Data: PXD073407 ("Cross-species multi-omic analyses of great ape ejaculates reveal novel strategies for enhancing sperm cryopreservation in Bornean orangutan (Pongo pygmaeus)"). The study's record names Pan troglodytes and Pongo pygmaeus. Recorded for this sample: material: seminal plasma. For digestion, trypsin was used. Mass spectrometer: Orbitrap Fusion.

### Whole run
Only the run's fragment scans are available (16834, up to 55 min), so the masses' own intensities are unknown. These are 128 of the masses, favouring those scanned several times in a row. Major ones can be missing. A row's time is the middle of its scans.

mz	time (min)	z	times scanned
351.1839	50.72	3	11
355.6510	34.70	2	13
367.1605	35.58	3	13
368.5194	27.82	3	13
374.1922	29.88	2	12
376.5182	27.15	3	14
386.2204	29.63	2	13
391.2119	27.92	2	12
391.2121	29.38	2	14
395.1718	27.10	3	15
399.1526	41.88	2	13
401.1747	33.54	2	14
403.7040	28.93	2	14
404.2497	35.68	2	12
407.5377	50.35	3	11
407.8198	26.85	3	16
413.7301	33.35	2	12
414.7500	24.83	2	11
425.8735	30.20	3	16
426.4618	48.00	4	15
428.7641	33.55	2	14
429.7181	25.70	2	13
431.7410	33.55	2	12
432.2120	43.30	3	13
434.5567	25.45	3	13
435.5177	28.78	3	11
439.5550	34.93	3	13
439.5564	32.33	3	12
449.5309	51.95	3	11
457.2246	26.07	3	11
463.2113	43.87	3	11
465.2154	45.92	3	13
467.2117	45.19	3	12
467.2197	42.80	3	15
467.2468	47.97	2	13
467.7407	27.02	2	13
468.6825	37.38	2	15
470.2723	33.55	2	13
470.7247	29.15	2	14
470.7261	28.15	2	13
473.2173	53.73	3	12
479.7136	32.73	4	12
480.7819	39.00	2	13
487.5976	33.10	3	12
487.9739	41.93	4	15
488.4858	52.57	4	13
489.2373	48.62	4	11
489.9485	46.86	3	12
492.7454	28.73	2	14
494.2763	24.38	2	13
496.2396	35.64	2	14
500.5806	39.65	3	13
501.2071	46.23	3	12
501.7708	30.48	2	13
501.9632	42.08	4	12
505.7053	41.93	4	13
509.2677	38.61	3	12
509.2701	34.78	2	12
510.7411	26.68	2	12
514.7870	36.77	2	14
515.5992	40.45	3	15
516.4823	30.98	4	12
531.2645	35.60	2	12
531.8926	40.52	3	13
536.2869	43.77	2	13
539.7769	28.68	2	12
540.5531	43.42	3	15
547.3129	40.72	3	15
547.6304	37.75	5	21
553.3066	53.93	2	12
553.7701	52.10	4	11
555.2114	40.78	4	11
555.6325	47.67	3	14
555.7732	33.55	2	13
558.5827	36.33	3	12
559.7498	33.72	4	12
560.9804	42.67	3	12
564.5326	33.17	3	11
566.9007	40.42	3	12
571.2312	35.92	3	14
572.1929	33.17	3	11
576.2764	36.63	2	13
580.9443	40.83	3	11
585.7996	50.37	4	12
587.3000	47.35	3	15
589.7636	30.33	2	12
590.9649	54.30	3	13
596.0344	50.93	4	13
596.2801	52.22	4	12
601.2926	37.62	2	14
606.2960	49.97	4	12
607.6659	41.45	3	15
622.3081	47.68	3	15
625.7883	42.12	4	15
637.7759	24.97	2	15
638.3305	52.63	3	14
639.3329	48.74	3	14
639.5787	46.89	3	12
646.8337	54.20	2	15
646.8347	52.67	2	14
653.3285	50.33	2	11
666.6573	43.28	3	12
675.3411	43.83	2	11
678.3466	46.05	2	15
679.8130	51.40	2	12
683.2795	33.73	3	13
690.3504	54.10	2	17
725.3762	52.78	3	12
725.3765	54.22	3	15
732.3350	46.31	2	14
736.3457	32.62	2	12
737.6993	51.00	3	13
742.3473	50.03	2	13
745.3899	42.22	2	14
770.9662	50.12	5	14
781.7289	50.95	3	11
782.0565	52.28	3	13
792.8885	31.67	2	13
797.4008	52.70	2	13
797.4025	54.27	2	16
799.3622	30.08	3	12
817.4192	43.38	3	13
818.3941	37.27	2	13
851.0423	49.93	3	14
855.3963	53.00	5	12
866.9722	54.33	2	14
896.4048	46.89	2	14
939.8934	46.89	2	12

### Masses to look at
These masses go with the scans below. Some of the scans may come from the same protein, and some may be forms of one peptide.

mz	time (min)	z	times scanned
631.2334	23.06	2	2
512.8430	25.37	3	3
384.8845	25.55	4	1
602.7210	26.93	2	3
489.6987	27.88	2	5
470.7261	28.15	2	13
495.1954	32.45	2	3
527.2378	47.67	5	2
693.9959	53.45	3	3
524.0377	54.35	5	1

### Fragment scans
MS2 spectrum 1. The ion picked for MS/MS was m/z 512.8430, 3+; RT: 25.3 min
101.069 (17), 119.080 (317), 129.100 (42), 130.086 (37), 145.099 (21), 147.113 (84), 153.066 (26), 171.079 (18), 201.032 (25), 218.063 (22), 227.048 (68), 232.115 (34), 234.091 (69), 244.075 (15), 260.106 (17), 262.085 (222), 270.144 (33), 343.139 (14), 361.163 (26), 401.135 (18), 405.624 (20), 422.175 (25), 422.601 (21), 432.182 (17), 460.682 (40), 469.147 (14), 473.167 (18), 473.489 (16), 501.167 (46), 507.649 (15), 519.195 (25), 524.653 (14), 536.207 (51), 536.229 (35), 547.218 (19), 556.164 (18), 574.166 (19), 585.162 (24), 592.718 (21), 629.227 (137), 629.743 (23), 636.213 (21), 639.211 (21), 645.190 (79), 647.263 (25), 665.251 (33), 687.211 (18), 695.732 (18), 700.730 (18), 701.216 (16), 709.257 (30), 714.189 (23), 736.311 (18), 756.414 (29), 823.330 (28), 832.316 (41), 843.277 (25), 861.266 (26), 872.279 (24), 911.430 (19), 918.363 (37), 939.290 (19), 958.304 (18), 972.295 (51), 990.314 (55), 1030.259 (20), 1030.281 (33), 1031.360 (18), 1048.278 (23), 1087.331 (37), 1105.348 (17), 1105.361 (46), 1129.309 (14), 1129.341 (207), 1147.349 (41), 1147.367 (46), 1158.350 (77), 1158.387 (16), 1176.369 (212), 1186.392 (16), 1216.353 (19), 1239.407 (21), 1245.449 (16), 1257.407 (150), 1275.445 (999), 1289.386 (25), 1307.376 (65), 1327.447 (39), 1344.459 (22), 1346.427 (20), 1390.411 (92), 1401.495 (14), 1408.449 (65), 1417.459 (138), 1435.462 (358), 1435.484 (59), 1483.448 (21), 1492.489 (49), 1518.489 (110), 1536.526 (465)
Best match: TC[+57.0215]VADESAENC[+57.0215]DK with a potassium ion in place of a proton (+37.956 Da) (unlocalised) (probable, 90%)
Protein: Albumin (ALB, H2RBT1)
Peak annotations:
1275.445 → y(11)
1536.526 → parent
262.085 → b(2)
1176.369 → y(10)
1257.407 → b(11)-H2O
1417.459 → y(12)-H2O
629.227 → y(11)-H2O 2+
1390.411 → b(12)
147.113 → y(1)
234.091 → a(2)
1435.484 → y(12)
990.314 → y(8)
972.295 → y(8)-H2O
536.207 → y(4)
129.100 → y(1)-H2O
1087.331 → y(9)-H2O
130.086 → y(1)-NH3
665.251 → y(5)
823.330 → y(7)
422.175 → y(3)
519.195 → y(4)-NH3
872.279 → b(8)
547.218 → b(5)
1105.348 → y(9)
260.106 → int. C[+57.0215]V
432.182 → b(4)
1158.387 → y(10)-H2O
244.075 → b(2)-H2O
343.139 → b(3)-H2O

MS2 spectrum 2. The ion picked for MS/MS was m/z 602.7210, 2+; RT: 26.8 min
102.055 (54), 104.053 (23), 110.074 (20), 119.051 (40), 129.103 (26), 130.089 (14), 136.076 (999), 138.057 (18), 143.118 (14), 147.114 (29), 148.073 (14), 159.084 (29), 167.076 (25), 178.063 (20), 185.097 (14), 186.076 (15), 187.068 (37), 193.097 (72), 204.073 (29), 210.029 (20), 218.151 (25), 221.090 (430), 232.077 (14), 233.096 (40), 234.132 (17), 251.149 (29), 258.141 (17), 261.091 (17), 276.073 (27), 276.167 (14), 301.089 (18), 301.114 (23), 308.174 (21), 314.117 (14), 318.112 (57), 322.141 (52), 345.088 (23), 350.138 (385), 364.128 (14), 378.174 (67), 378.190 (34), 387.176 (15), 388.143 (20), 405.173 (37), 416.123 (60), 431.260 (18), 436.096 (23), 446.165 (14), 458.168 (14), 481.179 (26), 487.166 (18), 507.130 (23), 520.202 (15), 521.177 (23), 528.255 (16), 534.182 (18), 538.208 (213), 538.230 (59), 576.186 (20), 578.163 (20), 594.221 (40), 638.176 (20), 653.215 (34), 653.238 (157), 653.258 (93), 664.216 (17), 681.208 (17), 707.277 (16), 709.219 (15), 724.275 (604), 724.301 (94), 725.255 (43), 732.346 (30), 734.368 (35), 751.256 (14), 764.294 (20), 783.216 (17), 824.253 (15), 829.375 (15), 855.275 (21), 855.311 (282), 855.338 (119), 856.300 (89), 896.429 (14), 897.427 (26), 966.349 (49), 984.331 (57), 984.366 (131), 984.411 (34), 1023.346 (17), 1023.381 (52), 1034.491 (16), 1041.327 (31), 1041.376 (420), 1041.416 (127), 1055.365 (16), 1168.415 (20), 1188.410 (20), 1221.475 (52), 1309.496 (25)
Best match: YGEMADC[+57.0215]C[+57.0215]AK (confident, 99%)
Protein: Albumin (ALB, H2RBT1)
Peak annotations:
136.076 → immonium Y
724.275 → y(6)
221.090 → b(2)
1041.376 → y(9)
350.138 → b(3)
855.311 → y(7)
538.208 → y(4)
653.238 → y(5)
984.366 → y(8)
193.097 → a(2)
378.174 → y(3)
318.112 → y(5)-H2O 2+
102.055 → immonium E
322.141 → a(3)
1023.381 → y(9)-H2O
966.349 → y(8)-H2O
594.221 → parent-NH3 2+
233.096 → int. EM-CO
147.114 → y(1)
129.103 → y(1)-H2O
481.179 → b(4)
218.151 → y(2)
436.096 → int. DC[+57.0215]C[+57.0215]
104.053 → immonium M
507.130 → int. ADC[+57.0215]C[+57.0215]
521.177 → y(4)-NH3
261.091 → int. EM
520.202 → y(4)-H2O
232.077 → int. C[+57.0215]A

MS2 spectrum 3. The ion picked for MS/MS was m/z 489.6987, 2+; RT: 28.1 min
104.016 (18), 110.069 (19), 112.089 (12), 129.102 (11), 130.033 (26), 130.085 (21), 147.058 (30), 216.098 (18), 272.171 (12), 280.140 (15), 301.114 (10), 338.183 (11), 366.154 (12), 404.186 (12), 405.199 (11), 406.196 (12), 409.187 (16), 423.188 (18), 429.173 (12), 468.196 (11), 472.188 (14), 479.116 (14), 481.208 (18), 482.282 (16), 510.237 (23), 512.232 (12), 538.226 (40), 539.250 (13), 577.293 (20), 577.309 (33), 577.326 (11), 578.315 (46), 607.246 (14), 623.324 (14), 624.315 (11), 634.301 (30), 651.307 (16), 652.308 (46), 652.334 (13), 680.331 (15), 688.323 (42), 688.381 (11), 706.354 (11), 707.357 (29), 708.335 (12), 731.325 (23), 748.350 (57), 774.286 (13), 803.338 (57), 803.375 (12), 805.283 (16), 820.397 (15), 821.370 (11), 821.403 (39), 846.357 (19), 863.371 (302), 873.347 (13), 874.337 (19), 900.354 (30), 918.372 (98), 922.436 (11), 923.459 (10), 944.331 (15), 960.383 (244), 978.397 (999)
Best match: no reliable match

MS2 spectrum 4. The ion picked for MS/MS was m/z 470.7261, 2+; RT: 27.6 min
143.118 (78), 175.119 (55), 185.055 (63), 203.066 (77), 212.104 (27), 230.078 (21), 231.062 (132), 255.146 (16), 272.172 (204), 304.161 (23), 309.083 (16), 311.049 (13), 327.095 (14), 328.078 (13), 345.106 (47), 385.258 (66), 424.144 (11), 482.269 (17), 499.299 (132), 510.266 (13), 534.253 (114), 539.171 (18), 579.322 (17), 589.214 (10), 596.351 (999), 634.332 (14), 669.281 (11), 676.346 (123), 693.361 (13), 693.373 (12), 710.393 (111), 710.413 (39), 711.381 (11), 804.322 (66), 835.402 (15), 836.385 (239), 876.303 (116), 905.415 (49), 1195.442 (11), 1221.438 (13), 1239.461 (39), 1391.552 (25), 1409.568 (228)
Best match: DDNPNLPR (confident, 99%)
Protein: Albumin (ALB, H2RBT1)
Peak annotations:
596.351 → y(5)
272.172 → y(2)
231.062 → b(2)
499.299 → y(4)
710.393 → y(6)
203.066 → a(2)
385.258 → y(3)
175.119 → y(1)
345.106 → b(3)
212.104 → int. NP
230.078 → int. DN
539.171 → b(5)-NH3
579.322 → y(5)-NH3
482.269 → y(4)-NH3
255.146 → y(2)-NH3
327.095 → b(3)-H2O
328.078 → b(3)-NH3
693.373 → y(6)-NH3
669.281 → b(6)
424.144 → b(4)-H2O

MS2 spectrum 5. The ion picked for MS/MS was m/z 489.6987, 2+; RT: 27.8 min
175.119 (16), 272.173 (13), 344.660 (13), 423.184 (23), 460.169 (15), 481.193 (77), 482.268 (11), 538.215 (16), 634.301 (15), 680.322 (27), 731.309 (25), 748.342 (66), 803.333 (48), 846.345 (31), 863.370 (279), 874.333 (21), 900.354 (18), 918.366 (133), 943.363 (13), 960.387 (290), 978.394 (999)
Best match: no confident match

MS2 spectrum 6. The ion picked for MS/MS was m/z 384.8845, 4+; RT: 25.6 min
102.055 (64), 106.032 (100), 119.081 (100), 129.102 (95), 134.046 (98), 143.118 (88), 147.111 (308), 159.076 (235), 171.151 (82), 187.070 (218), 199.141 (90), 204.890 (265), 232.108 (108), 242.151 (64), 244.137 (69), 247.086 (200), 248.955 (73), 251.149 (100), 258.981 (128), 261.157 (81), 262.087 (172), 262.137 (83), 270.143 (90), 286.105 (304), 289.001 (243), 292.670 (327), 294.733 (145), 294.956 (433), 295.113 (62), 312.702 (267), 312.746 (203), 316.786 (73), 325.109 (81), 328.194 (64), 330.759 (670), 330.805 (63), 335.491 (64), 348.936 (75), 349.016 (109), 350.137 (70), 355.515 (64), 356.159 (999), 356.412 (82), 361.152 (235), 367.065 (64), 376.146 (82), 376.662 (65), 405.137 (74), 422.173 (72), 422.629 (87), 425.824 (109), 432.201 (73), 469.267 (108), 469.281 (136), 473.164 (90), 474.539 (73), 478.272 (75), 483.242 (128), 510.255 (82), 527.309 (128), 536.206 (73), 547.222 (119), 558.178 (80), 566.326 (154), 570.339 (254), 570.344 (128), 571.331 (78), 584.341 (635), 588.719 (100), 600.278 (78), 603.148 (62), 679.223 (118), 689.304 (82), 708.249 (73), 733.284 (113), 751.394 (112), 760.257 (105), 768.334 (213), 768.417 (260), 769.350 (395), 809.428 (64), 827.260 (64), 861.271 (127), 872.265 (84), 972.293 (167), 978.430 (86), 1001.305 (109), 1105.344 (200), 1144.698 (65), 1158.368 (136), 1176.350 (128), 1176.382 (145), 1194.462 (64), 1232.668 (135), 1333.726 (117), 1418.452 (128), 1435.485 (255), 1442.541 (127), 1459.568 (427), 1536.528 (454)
The same neutral mass as scan 1, at another charge and at about the same time. A modification may sit on another residue here, which would move the fragments between the two sites. Recurring here: that scan's b(5), b(8), y(1), y(3), y(4), y(9), y(10) and y(12).
Best match: TC[+57.0215]VADESAENC[+57.0215]DK with a calcium ion in place of two protons (+37.947 Da); the site is not settled (probable, 90%)
Protein: Albumin (ALB, H2RBT1)
Peak annotations:
1536.528 → parent
147.111 → y(1)
1435.485 → y(12)
361.152 → b(3)
1105.344 → y(9)
262.087 → b(2)
972.293 → y(8)-H2O
1176.382 → y(10)
1158.368 → y(10)-H2O
1418.452 → y(12)-NH3
547.222 → b(5)
1001.305 → b(9)
129.102 → y(1)-H2O
872.265 → b(8)
262.137 → y(2)
405.137 → y(3)-NH3
536.206 → y(4)
422.173 → y(3)
102.055 → immonium E

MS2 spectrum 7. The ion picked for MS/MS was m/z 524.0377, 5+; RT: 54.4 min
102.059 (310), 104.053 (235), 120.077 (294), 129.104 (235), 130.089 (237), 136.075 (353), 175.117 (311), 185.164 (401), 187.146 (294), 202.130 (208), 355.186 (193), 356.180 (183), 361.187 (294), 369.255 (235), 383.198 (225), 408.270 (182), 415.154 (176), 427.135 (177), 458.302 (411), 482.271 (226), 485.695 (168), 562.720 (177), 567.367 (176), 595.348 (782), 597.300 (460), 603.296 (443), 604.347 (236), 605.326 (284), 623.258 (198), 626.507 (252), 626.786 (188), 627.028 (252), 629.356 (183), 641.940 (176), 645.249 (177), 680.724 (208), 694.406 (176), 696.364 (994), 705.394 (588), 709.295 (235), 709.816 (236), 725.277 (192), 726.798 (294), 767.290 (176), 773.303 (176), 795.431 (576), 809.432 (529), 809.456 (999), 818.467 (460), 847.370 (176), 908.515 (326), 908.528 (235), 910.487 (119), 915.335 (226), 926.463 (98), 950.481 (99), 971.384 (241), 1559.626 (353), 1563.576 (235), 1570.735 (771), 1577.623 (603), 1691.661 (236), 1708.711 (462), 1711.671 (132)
Best match: LVRPEVDVMC[+57.0215]TAFHDNEGTFLK, carrying a calcium ion in place of two protons (+37.947 Da) at an undetermined site (possible, 40%); else none of these (possible, 60%)
Protein: Albumin (ALB, H2RBT1), if the peptide is right
Peak annotations:
809.456 → b(7)
595.348 → b(5)
1577.623 → y(13)
1708.711 → y(14)
185.164 → a(2)
1559.626 → y(13)-H2O
908.515 → b(8)
120.077 → immonium F
130.089 → y(1)-NH3
1691.661 → y(14)-NH3
104.053 → immonium M
369.255 → b(3)
709.295 → y(12) 2+
482.271 → int. VRPE
383.198 → int. RPE
623.258 → y(10) 2+
694.406 → b(6)

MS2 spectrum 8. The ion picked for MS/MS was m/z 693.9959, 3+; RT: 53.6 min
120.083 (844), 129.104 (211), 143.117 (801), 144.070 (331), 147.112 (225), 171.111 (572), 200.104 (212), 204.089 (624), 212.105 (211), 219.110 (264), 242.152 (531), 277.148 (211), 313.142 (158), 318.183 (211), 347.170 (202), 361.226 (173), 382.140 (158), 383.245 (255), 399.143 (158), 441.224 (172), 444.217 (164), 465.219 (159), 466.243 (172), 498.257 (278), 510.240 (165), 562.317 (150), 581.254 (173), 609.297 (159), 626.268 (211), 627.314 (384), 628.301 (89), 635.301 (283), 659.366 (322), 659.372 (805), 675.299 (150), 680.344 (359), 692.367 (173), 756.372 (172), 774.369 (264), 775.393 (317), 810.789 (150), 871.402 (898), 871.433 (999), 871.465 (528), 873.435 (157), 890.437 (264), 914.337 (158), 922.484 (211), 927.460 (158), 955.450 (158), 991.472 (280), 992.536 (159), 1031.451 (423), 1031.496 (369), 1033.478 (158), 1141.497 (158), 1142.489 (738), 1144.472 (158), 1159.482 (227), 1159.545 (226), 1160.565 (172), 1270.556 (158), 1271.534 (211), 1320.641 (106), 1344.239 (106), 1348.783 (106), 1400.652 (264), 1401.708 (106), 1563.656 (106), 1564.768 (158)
Best match: VAFAQYLQQC[+57.0215]PFEDHVK (confident, 99%)
Protein: Albumin (ALB, H2RBT1)
Peak annotations:
871.433 → y(7)
120.083 → immonium F
143.117 → a(2)
1142.489 → y(9)-NH3
171.111 → b(2)
1031.451 → y(8)
627.314 → y(5)
680.344 → b(6)
498.257 → y(4)
774.369 → y(6)
1400.652 → y(11)
383.245 → y(3)
147.112 → y(1)
318.183 → b(3)
347.170 → int. FAQ
756.372 → y(6)-H2O
609.297 → y(5)-H2O
955.450 → y(15) 2+
1141.497 → y(9)-H2O
1270.556 → y(10)-NH3

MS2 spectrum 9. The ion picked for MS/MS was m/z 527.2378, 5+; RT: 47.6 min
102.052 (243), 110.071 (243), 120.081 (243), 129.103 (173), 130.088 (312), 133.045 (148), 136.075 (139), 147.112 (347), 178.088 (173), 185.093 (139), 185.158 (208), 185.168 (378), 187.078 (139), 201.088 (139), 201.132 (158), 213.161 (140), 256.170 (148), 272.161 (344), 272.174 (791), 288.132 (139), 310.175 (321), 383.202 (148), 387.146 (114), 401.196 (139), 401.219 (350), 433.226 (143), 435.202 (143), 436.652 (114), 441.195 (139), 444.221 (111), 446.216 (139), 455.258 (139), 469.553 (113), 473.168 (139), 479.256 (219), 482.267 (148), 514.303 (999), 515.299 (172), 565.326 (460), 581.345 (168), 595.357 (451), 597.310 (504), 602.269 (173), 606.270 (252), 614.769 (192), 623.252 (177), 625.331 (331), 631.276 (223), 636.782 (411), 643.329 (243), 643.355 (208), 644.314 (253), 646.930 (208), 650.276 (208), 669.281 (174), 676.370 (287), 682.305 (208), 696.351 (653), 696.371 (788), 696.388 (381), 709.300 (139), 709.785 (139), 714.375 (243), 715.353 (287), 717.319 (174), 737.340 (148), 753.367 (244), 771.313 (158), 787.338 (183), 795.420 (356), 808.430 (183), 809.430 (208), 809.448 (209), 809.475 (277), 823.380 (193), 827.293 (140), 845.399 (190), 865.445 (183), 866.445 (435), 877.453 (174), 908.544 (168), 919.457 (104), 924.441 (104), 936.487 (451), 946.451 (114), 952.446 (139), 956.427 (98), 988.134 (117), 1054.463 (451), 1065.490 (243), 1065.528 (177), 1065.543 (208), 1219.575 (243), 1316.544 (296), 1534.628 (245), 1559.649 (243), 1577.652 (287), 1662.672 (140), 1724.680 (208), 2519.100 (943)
Best match: LVRPEVDVM[+15.9949]C[+57.0215]TAFHDNEGTFLK with a calcium ion in place of two protons (+37.947 Da) (unlocalised) (probable, 90%)
Protein: Albumin (ALB, H2RBT1)
Peak annotations:
2519.100 → y(21)
565.326 → y(5)
595.357 → b(5)
185.168 → a(2)
147.112 → y(1)
130.088 → y(1)-NH3
1316.544 → y(11)
1577.652 → y(13)
676.370 → y(6)-H2O
110.071 → immonium H
120.081 → immonium F
1559.649 → y(13)-H2O
809.448 → b(7)
646.930 → b(16) 3+
650.276 → y(11)-NH3 2+
1724.680 → y(14)
808.430 → y(7)
623.252 → y(10) 2+
129.103 → y(1)-H2O
383.202 → int. RPE
213.161 → b(2)
441.195 → int. PEVD
709.300 → y(12) 2+

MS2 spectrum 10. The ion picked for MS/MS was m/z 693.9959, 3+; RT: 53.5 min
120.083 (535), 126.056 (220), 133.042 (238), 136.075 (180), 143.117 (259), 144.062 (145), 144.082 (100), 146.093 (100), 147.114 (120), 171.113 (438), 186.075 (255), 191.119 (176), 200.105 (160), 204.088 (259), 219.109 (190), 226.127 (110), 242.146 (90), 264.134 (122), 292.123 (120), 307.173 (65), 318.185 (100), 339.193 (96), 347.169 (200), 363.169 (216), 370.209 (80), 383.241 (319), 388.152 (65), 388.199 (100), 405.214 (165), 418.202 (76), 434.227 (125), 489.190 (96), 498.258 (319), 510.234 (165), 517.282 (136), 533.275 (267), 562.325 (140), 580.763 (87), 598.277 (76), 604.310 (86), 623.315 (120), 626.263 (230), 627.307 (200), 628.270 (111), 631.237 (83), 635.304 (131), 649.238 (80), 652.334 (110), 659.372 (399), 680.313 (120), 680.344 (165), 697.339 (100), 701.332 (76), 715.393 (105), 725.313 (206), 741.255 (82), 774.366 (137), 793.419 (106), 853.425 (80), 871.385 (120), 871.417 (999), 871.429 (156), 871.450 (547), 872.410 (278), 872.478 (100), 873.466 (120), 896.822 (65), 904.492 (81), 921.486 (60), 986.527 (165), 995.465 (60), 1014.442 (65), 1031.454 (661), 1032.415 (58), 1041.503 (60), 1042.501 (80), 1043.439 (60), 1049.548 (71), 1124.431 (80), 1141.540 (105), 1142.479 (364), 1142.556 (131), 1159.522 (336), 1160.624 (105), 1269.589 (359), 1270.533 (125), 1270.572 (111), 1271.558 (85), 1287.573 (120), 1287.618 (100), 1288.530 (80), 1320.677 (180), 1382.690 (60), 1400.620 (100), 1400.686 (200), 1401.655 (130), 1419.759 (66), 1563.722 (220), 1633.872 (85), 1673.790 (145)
The same precursor as scan 8 and at about the same time. Shared peaks include scan 8's b(6), y(1), y(3), y(4), y(5), y(6), y(7) and y(8).
Best match: VAFAQYLQQC[+57.0215]PFEDHVK (confident, 99%)
Protein: Albumin (ALB, H2RBT1)
Peak annotations:
1031.454 → y(8)
120.083 → immonium F
171.113 → b(2)
1142.479 → y(9)-NH3
1269.589 → y(10)-H2O
1159.522 → y(9)
383.241 → y(3)
498.258 → y(4)
533.275 → int. QYLQ
143.117 → a(2)
133.042 → immonium C(cam)
626.263 → int. PFEDH
1563.722 → y(12)
363.169 → int. AQY
627.307 → y(5)
1400.686 → y(11)
136.075 → immonium Y
405.214 → int. QYL
510.234 → int. FAQY
680.344 → b(6)
871.429 → y(7)
1673.790 → y(13)-H2O
774.366 → y(6)
517.282 → b(5)
1270.533 → y(10)-NH3
147.114 → y(1)
1287.573 → y(10)
793.419 → b(7)
318.185 → b(3)
370.209 → int. LQQ
853.425 → y(7)-H2O
1049.548 → b(9)
1014.442 → y(8)-NH3
921.486 → b(8)

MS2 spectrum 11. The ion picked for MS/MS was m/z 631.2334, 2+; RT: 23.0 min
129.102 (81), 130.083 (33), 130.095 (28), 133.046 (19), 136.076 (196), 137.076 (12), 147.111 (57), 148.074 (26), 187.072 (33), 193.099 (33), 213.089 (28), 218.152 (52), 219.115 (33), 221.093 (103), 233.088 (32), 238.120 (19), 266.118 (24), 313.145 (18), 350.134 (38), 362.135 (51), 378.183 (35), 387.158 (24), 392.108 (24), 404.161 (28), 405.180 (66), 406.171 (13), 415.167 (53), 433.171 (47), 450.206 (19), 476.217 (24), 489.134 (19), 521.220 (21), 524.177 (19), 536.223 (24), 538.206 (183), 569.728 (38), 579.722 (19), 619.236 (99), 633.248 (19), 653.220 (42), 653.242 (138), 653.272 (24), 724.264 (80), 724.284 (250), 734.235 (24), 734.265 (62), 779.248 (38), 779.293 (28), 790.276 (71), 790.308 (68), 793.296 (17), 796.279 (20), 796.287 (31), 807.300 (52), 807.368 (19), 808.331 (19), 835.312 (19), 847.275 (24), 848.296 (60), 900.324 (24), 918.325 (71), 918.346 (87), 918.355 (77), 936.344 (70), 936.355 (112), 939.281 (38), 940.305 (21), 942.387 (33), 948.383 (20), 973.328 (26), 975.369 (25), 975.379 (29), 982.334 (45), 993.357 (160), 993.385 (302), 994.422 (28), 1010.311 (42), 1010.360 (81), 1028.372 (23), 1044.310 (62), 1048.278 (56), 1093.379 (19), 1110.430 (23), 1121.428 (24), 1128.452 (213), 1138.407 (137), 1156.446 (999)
Relative to scan 2, the neutral mass is about 57.02 Da heavier. Recurring here: scan 2's b(2), b(3), y(1), y(2), y(3), y(5) and y(6). Moved by the same mass: that scan's b(4) to 538.206.
Best match: YGEM[+57.0215]ADC[+57.0215]C[+57.0215]AK (likely, 70%); else none of these (unlikely, 30%)
Protein: Albumin (ALB, H2RBT1), if the peptide is right
Peak annotations:
724.284 → y(6)
136.076 → immonium Y
538.206 → b(4)
653.242 → y(5)
221.093 → b(2)
129.102 → y(1)-H2O
724.264 → b(6)
1044.310 → b(8)
147.111 → y(1)
218.152 → y(2)
350.134 → b(3)
378.183 → y(3)
193.099 → a(2)
392.108 → int. C[+57.0215]C[+57.0215]A

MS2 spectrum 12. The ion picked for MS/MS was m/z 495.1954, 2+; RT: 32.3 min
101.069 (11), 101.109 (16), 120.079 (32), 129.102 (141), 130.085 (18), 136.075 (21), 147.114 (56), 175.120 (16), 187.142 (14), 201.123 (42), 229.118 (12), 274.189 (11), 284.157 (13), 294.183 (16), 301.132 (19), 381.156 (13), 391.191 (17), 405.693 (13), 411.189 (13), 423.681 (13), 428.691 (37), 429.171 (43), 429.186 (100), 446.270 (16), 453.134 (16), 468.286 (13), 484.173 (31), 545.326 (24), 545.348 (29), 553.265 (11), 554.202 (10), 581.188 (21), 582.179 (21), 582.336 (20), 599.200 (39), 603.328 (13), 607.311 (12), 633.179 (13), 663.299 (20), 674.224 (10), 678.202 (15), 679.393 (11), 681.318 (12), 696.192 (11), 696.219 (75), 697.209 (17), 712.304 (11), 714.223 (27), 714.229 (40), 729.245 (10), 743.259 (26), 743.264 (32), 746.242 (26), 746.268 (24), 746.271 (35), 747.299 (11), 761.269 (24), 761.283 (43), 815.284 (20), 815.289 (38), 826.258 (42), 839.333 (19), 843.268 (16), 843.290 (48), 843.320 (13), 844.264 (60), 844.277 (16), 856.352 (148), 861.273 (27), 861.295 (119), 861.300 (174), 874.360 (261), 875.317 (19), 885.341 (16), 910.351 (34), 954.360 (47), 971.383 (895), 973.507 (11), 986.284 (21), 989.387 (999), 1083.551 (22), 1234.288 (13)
Best match: DLGEENFK and a calcium ion in place of two protons (+37.947 Da), position not fixed by the fragments (probable, 90%)
Protein: Albumin (ALB, H2RBT1)
Peak annotations:
874.360 → y(7)
856.352 → y(7)-H2O
129.102 → y(1)-H2O
696.219 → b(6)
147.114 → y(1)
843.290 → b(7)
761.283 → y(6)
429.171 → y(7)-NH3 2+
201.123 → a(2)
826.258 → b(7)-NH3
815.289 → a(7)
743.264 → y(6)-H2O
120.079 → immonium F
582.179 → b(5)
130.085 → y(1)-NH3
101.109 → immonium K
294.183 → y(2)
453.134 → b(4)
678.202 → b(6)-H2O
229.118 → b(2)

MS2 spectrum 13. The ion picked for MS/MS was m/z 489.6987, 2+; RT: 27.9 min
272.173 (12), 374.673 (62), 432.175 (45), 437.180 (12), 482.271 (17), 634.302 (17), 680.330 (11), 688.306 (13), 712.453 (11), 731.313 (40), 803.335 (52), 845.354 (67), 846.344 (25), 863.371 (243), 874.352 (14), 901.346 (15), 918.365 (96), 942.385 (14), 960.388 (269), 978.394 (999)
Best match: none found

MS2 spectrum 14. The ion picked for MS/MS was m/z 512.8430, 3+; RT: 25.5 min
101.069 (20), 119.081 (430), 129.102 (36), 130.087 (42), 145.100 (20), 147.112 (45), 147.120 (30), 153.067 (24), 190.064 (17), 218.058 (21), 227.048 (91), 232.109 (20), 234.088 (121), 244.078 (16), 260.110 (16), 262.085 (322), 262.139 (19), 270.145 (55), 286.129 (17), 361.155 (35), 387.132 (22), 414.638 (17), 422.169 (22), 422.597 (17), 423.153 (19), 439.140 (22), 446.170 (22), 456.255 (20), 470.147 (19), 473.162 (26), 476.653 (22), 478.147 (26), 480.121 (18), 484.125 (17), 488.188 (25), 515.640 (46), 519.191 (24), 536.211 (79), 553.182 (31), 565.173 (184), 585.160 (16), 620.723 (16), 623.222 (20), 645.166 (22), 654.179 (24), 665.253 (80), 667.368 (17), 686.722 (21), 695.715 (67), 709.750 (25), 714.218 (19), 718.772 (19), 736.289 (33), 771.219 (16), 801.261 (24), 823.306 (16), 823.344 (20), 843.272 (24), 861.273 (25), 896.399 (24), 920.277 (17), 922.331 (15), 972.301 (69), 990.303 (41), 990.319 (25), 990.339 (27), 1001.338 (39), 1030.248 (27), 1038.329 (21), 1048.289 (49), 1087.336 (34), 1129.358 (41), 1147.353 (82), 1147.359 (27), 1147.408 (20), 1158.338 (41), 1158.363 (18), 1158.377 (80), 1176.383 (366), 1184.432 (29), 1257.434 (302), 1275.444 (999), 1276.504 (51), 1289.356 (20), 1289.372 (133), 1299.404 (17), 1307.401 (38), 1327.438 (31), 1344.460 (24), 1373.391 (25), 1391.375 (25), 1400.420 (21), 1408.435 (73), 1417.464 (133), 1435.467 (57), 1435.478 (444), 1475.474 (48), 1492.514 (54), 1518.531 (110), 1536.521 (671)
The same neutral mass as scan 6, at another charge and at about the same time. Shared peaks include that scan's b(2), b(3), y(1), y(2), y(3), y(4), y(10) and y(12).
Best match: TC[+57.0215]VADESAENC[+57.0215]DK plus a calcium ion in place of two protons (+37.947 Da), site not determined (probable, 90%)
Protein: Albumin (ALB, H2RBT1)
Peak annotations:
1275.444 → y(11)
1536.521 → parent
1435.478 → y(12)
1176.383 → y(10)
262.085 → b(2)
1257.434 → y(11)-H2O
1417.464 → y(12)-H2O
234.088 → a(2)
665.253 → y(5)
536.211 → y(4)
972.301 → y(8)-H2O
147.112 → y(1)
130.087 → y(1)-NH3
1001.338 → b(9)
129.102 → y(1)-H2O
361.155 → b(3)
1087.336 → y(9)-H2O
736.289 → y(6)
553.182 → y(9) 2+
1373.391 → b(12)-NH3
990.319 → y(8)
519.191 → y(4)-NH3
422.169 → y(3)
446.170 → int. C[+57.0215]VAD
714.218 → b(6)
262.139 → y(2)
1158.363 → y(10)-H2O
244.078 → b(2)-H2O

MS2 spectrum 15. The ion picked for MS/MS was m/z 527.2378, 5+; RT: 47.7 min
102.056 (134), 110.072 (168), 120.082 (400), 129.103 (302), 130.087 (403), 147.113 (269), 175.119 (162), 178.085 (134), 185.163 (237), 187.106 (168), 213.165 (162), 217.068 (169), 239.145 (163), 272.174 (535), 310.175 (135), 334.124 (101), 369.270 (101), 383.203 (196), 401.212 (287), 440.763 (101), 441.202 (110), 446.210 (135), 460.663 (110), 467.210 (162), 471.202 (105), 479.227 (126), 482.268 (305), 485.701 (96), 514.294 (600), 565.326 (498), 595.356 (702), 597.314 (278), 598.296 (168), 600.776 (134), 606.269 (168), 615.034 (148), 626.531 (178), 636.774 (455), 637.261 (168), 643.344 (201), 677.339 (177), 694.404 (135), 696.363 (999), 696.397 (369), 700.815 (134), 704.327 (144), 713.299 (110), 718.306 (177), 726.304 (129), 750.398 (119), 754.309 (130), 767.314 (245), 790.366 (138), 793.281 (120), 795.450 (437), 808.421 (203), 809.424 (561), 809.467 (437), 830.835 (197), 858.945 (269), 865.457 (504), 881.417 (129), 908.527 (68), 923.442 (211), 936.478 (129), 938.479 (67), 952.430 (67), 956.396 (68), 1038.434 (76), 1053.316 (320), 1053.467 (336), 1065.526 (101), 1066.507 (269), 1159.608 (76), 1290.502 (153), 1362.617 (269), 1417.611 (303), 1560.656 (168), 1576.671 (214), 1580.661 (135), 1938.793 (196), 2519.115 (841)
The same neutral mass and time as scan 9, whose b(2), b(5), b(7), y(5), y(7) and y(21) recur. So this is probably the same peptide, though this scan can't settle it alone.
Best match: not identified

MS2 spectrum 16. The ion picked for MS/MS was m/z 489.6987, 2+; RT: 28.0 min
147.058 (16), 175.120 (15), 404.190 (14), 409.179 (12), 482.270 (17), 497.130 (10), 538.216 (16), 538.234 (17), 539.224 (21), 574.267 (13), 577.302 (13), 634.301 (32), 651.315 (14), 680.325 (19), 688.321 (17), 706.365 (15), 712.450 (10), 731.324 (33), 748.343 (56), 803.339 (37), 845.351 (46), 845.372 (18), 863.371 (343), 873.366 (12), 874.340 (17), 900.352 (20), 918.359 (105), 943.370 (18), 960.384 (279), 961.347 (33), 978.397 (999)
Best match: none found

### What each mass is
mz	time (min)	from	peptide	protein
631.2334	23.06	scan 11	YGEM[+57.0215]ADC[+57.0215]C[+57.0215]AK (uncertain)	ALB, if the peptide is right
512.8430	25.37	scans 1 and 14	TC[+57.0215]VADESAENC[+57.0215]DK with a calcium ion in place of two protons (+37.947 Da) (unlocalised)	ALB
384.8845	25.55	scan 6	TC[+57.0215]VADESAENC[+57.0215]DK with a calcium ion in place of two protons (+37.947 Da); the site is not settled	ALB
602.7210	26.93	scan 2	YGEMADC[+57.0215]C[+57.0215]AK	ALB
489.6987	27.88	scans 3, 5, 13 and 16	no label	-
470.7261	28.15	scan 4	DDNPNLPR	ALB
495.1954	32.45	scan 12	DLGEENFK and a calcium ion in place of two protons (+37.947 Da), position not fixed by the fragments	ALB
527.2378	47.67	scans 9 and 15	LVRPEVDVM[+15.9949]C[+57.0215]TAFHDNEGTFLK with a calcium ion in place of two protons (+37.947 Da); the site is not settled	ALB
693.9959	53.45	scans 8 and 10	VAFAQYLQQC[+57.0215]PFEDHVK	ALB
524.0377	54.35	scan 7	LVRPEVDVMC[+57.0215]TAFHDNEGTFLK with a calcium ion in place of two protons (+37.947 Da) (unlocalised) (only a guess)	ALB, if the peptide is right

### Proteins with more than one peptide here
- Scans 1, 2, 4, 6, 8, 9, 10, 12 and 14: 6 peptides of Albumin (ALB, H2RBT1). These scans cover residues 37-44, 49-65, 76-88, 108-117 and 131-160 of its 609 residues. Scans 7 and 11 may belong here too.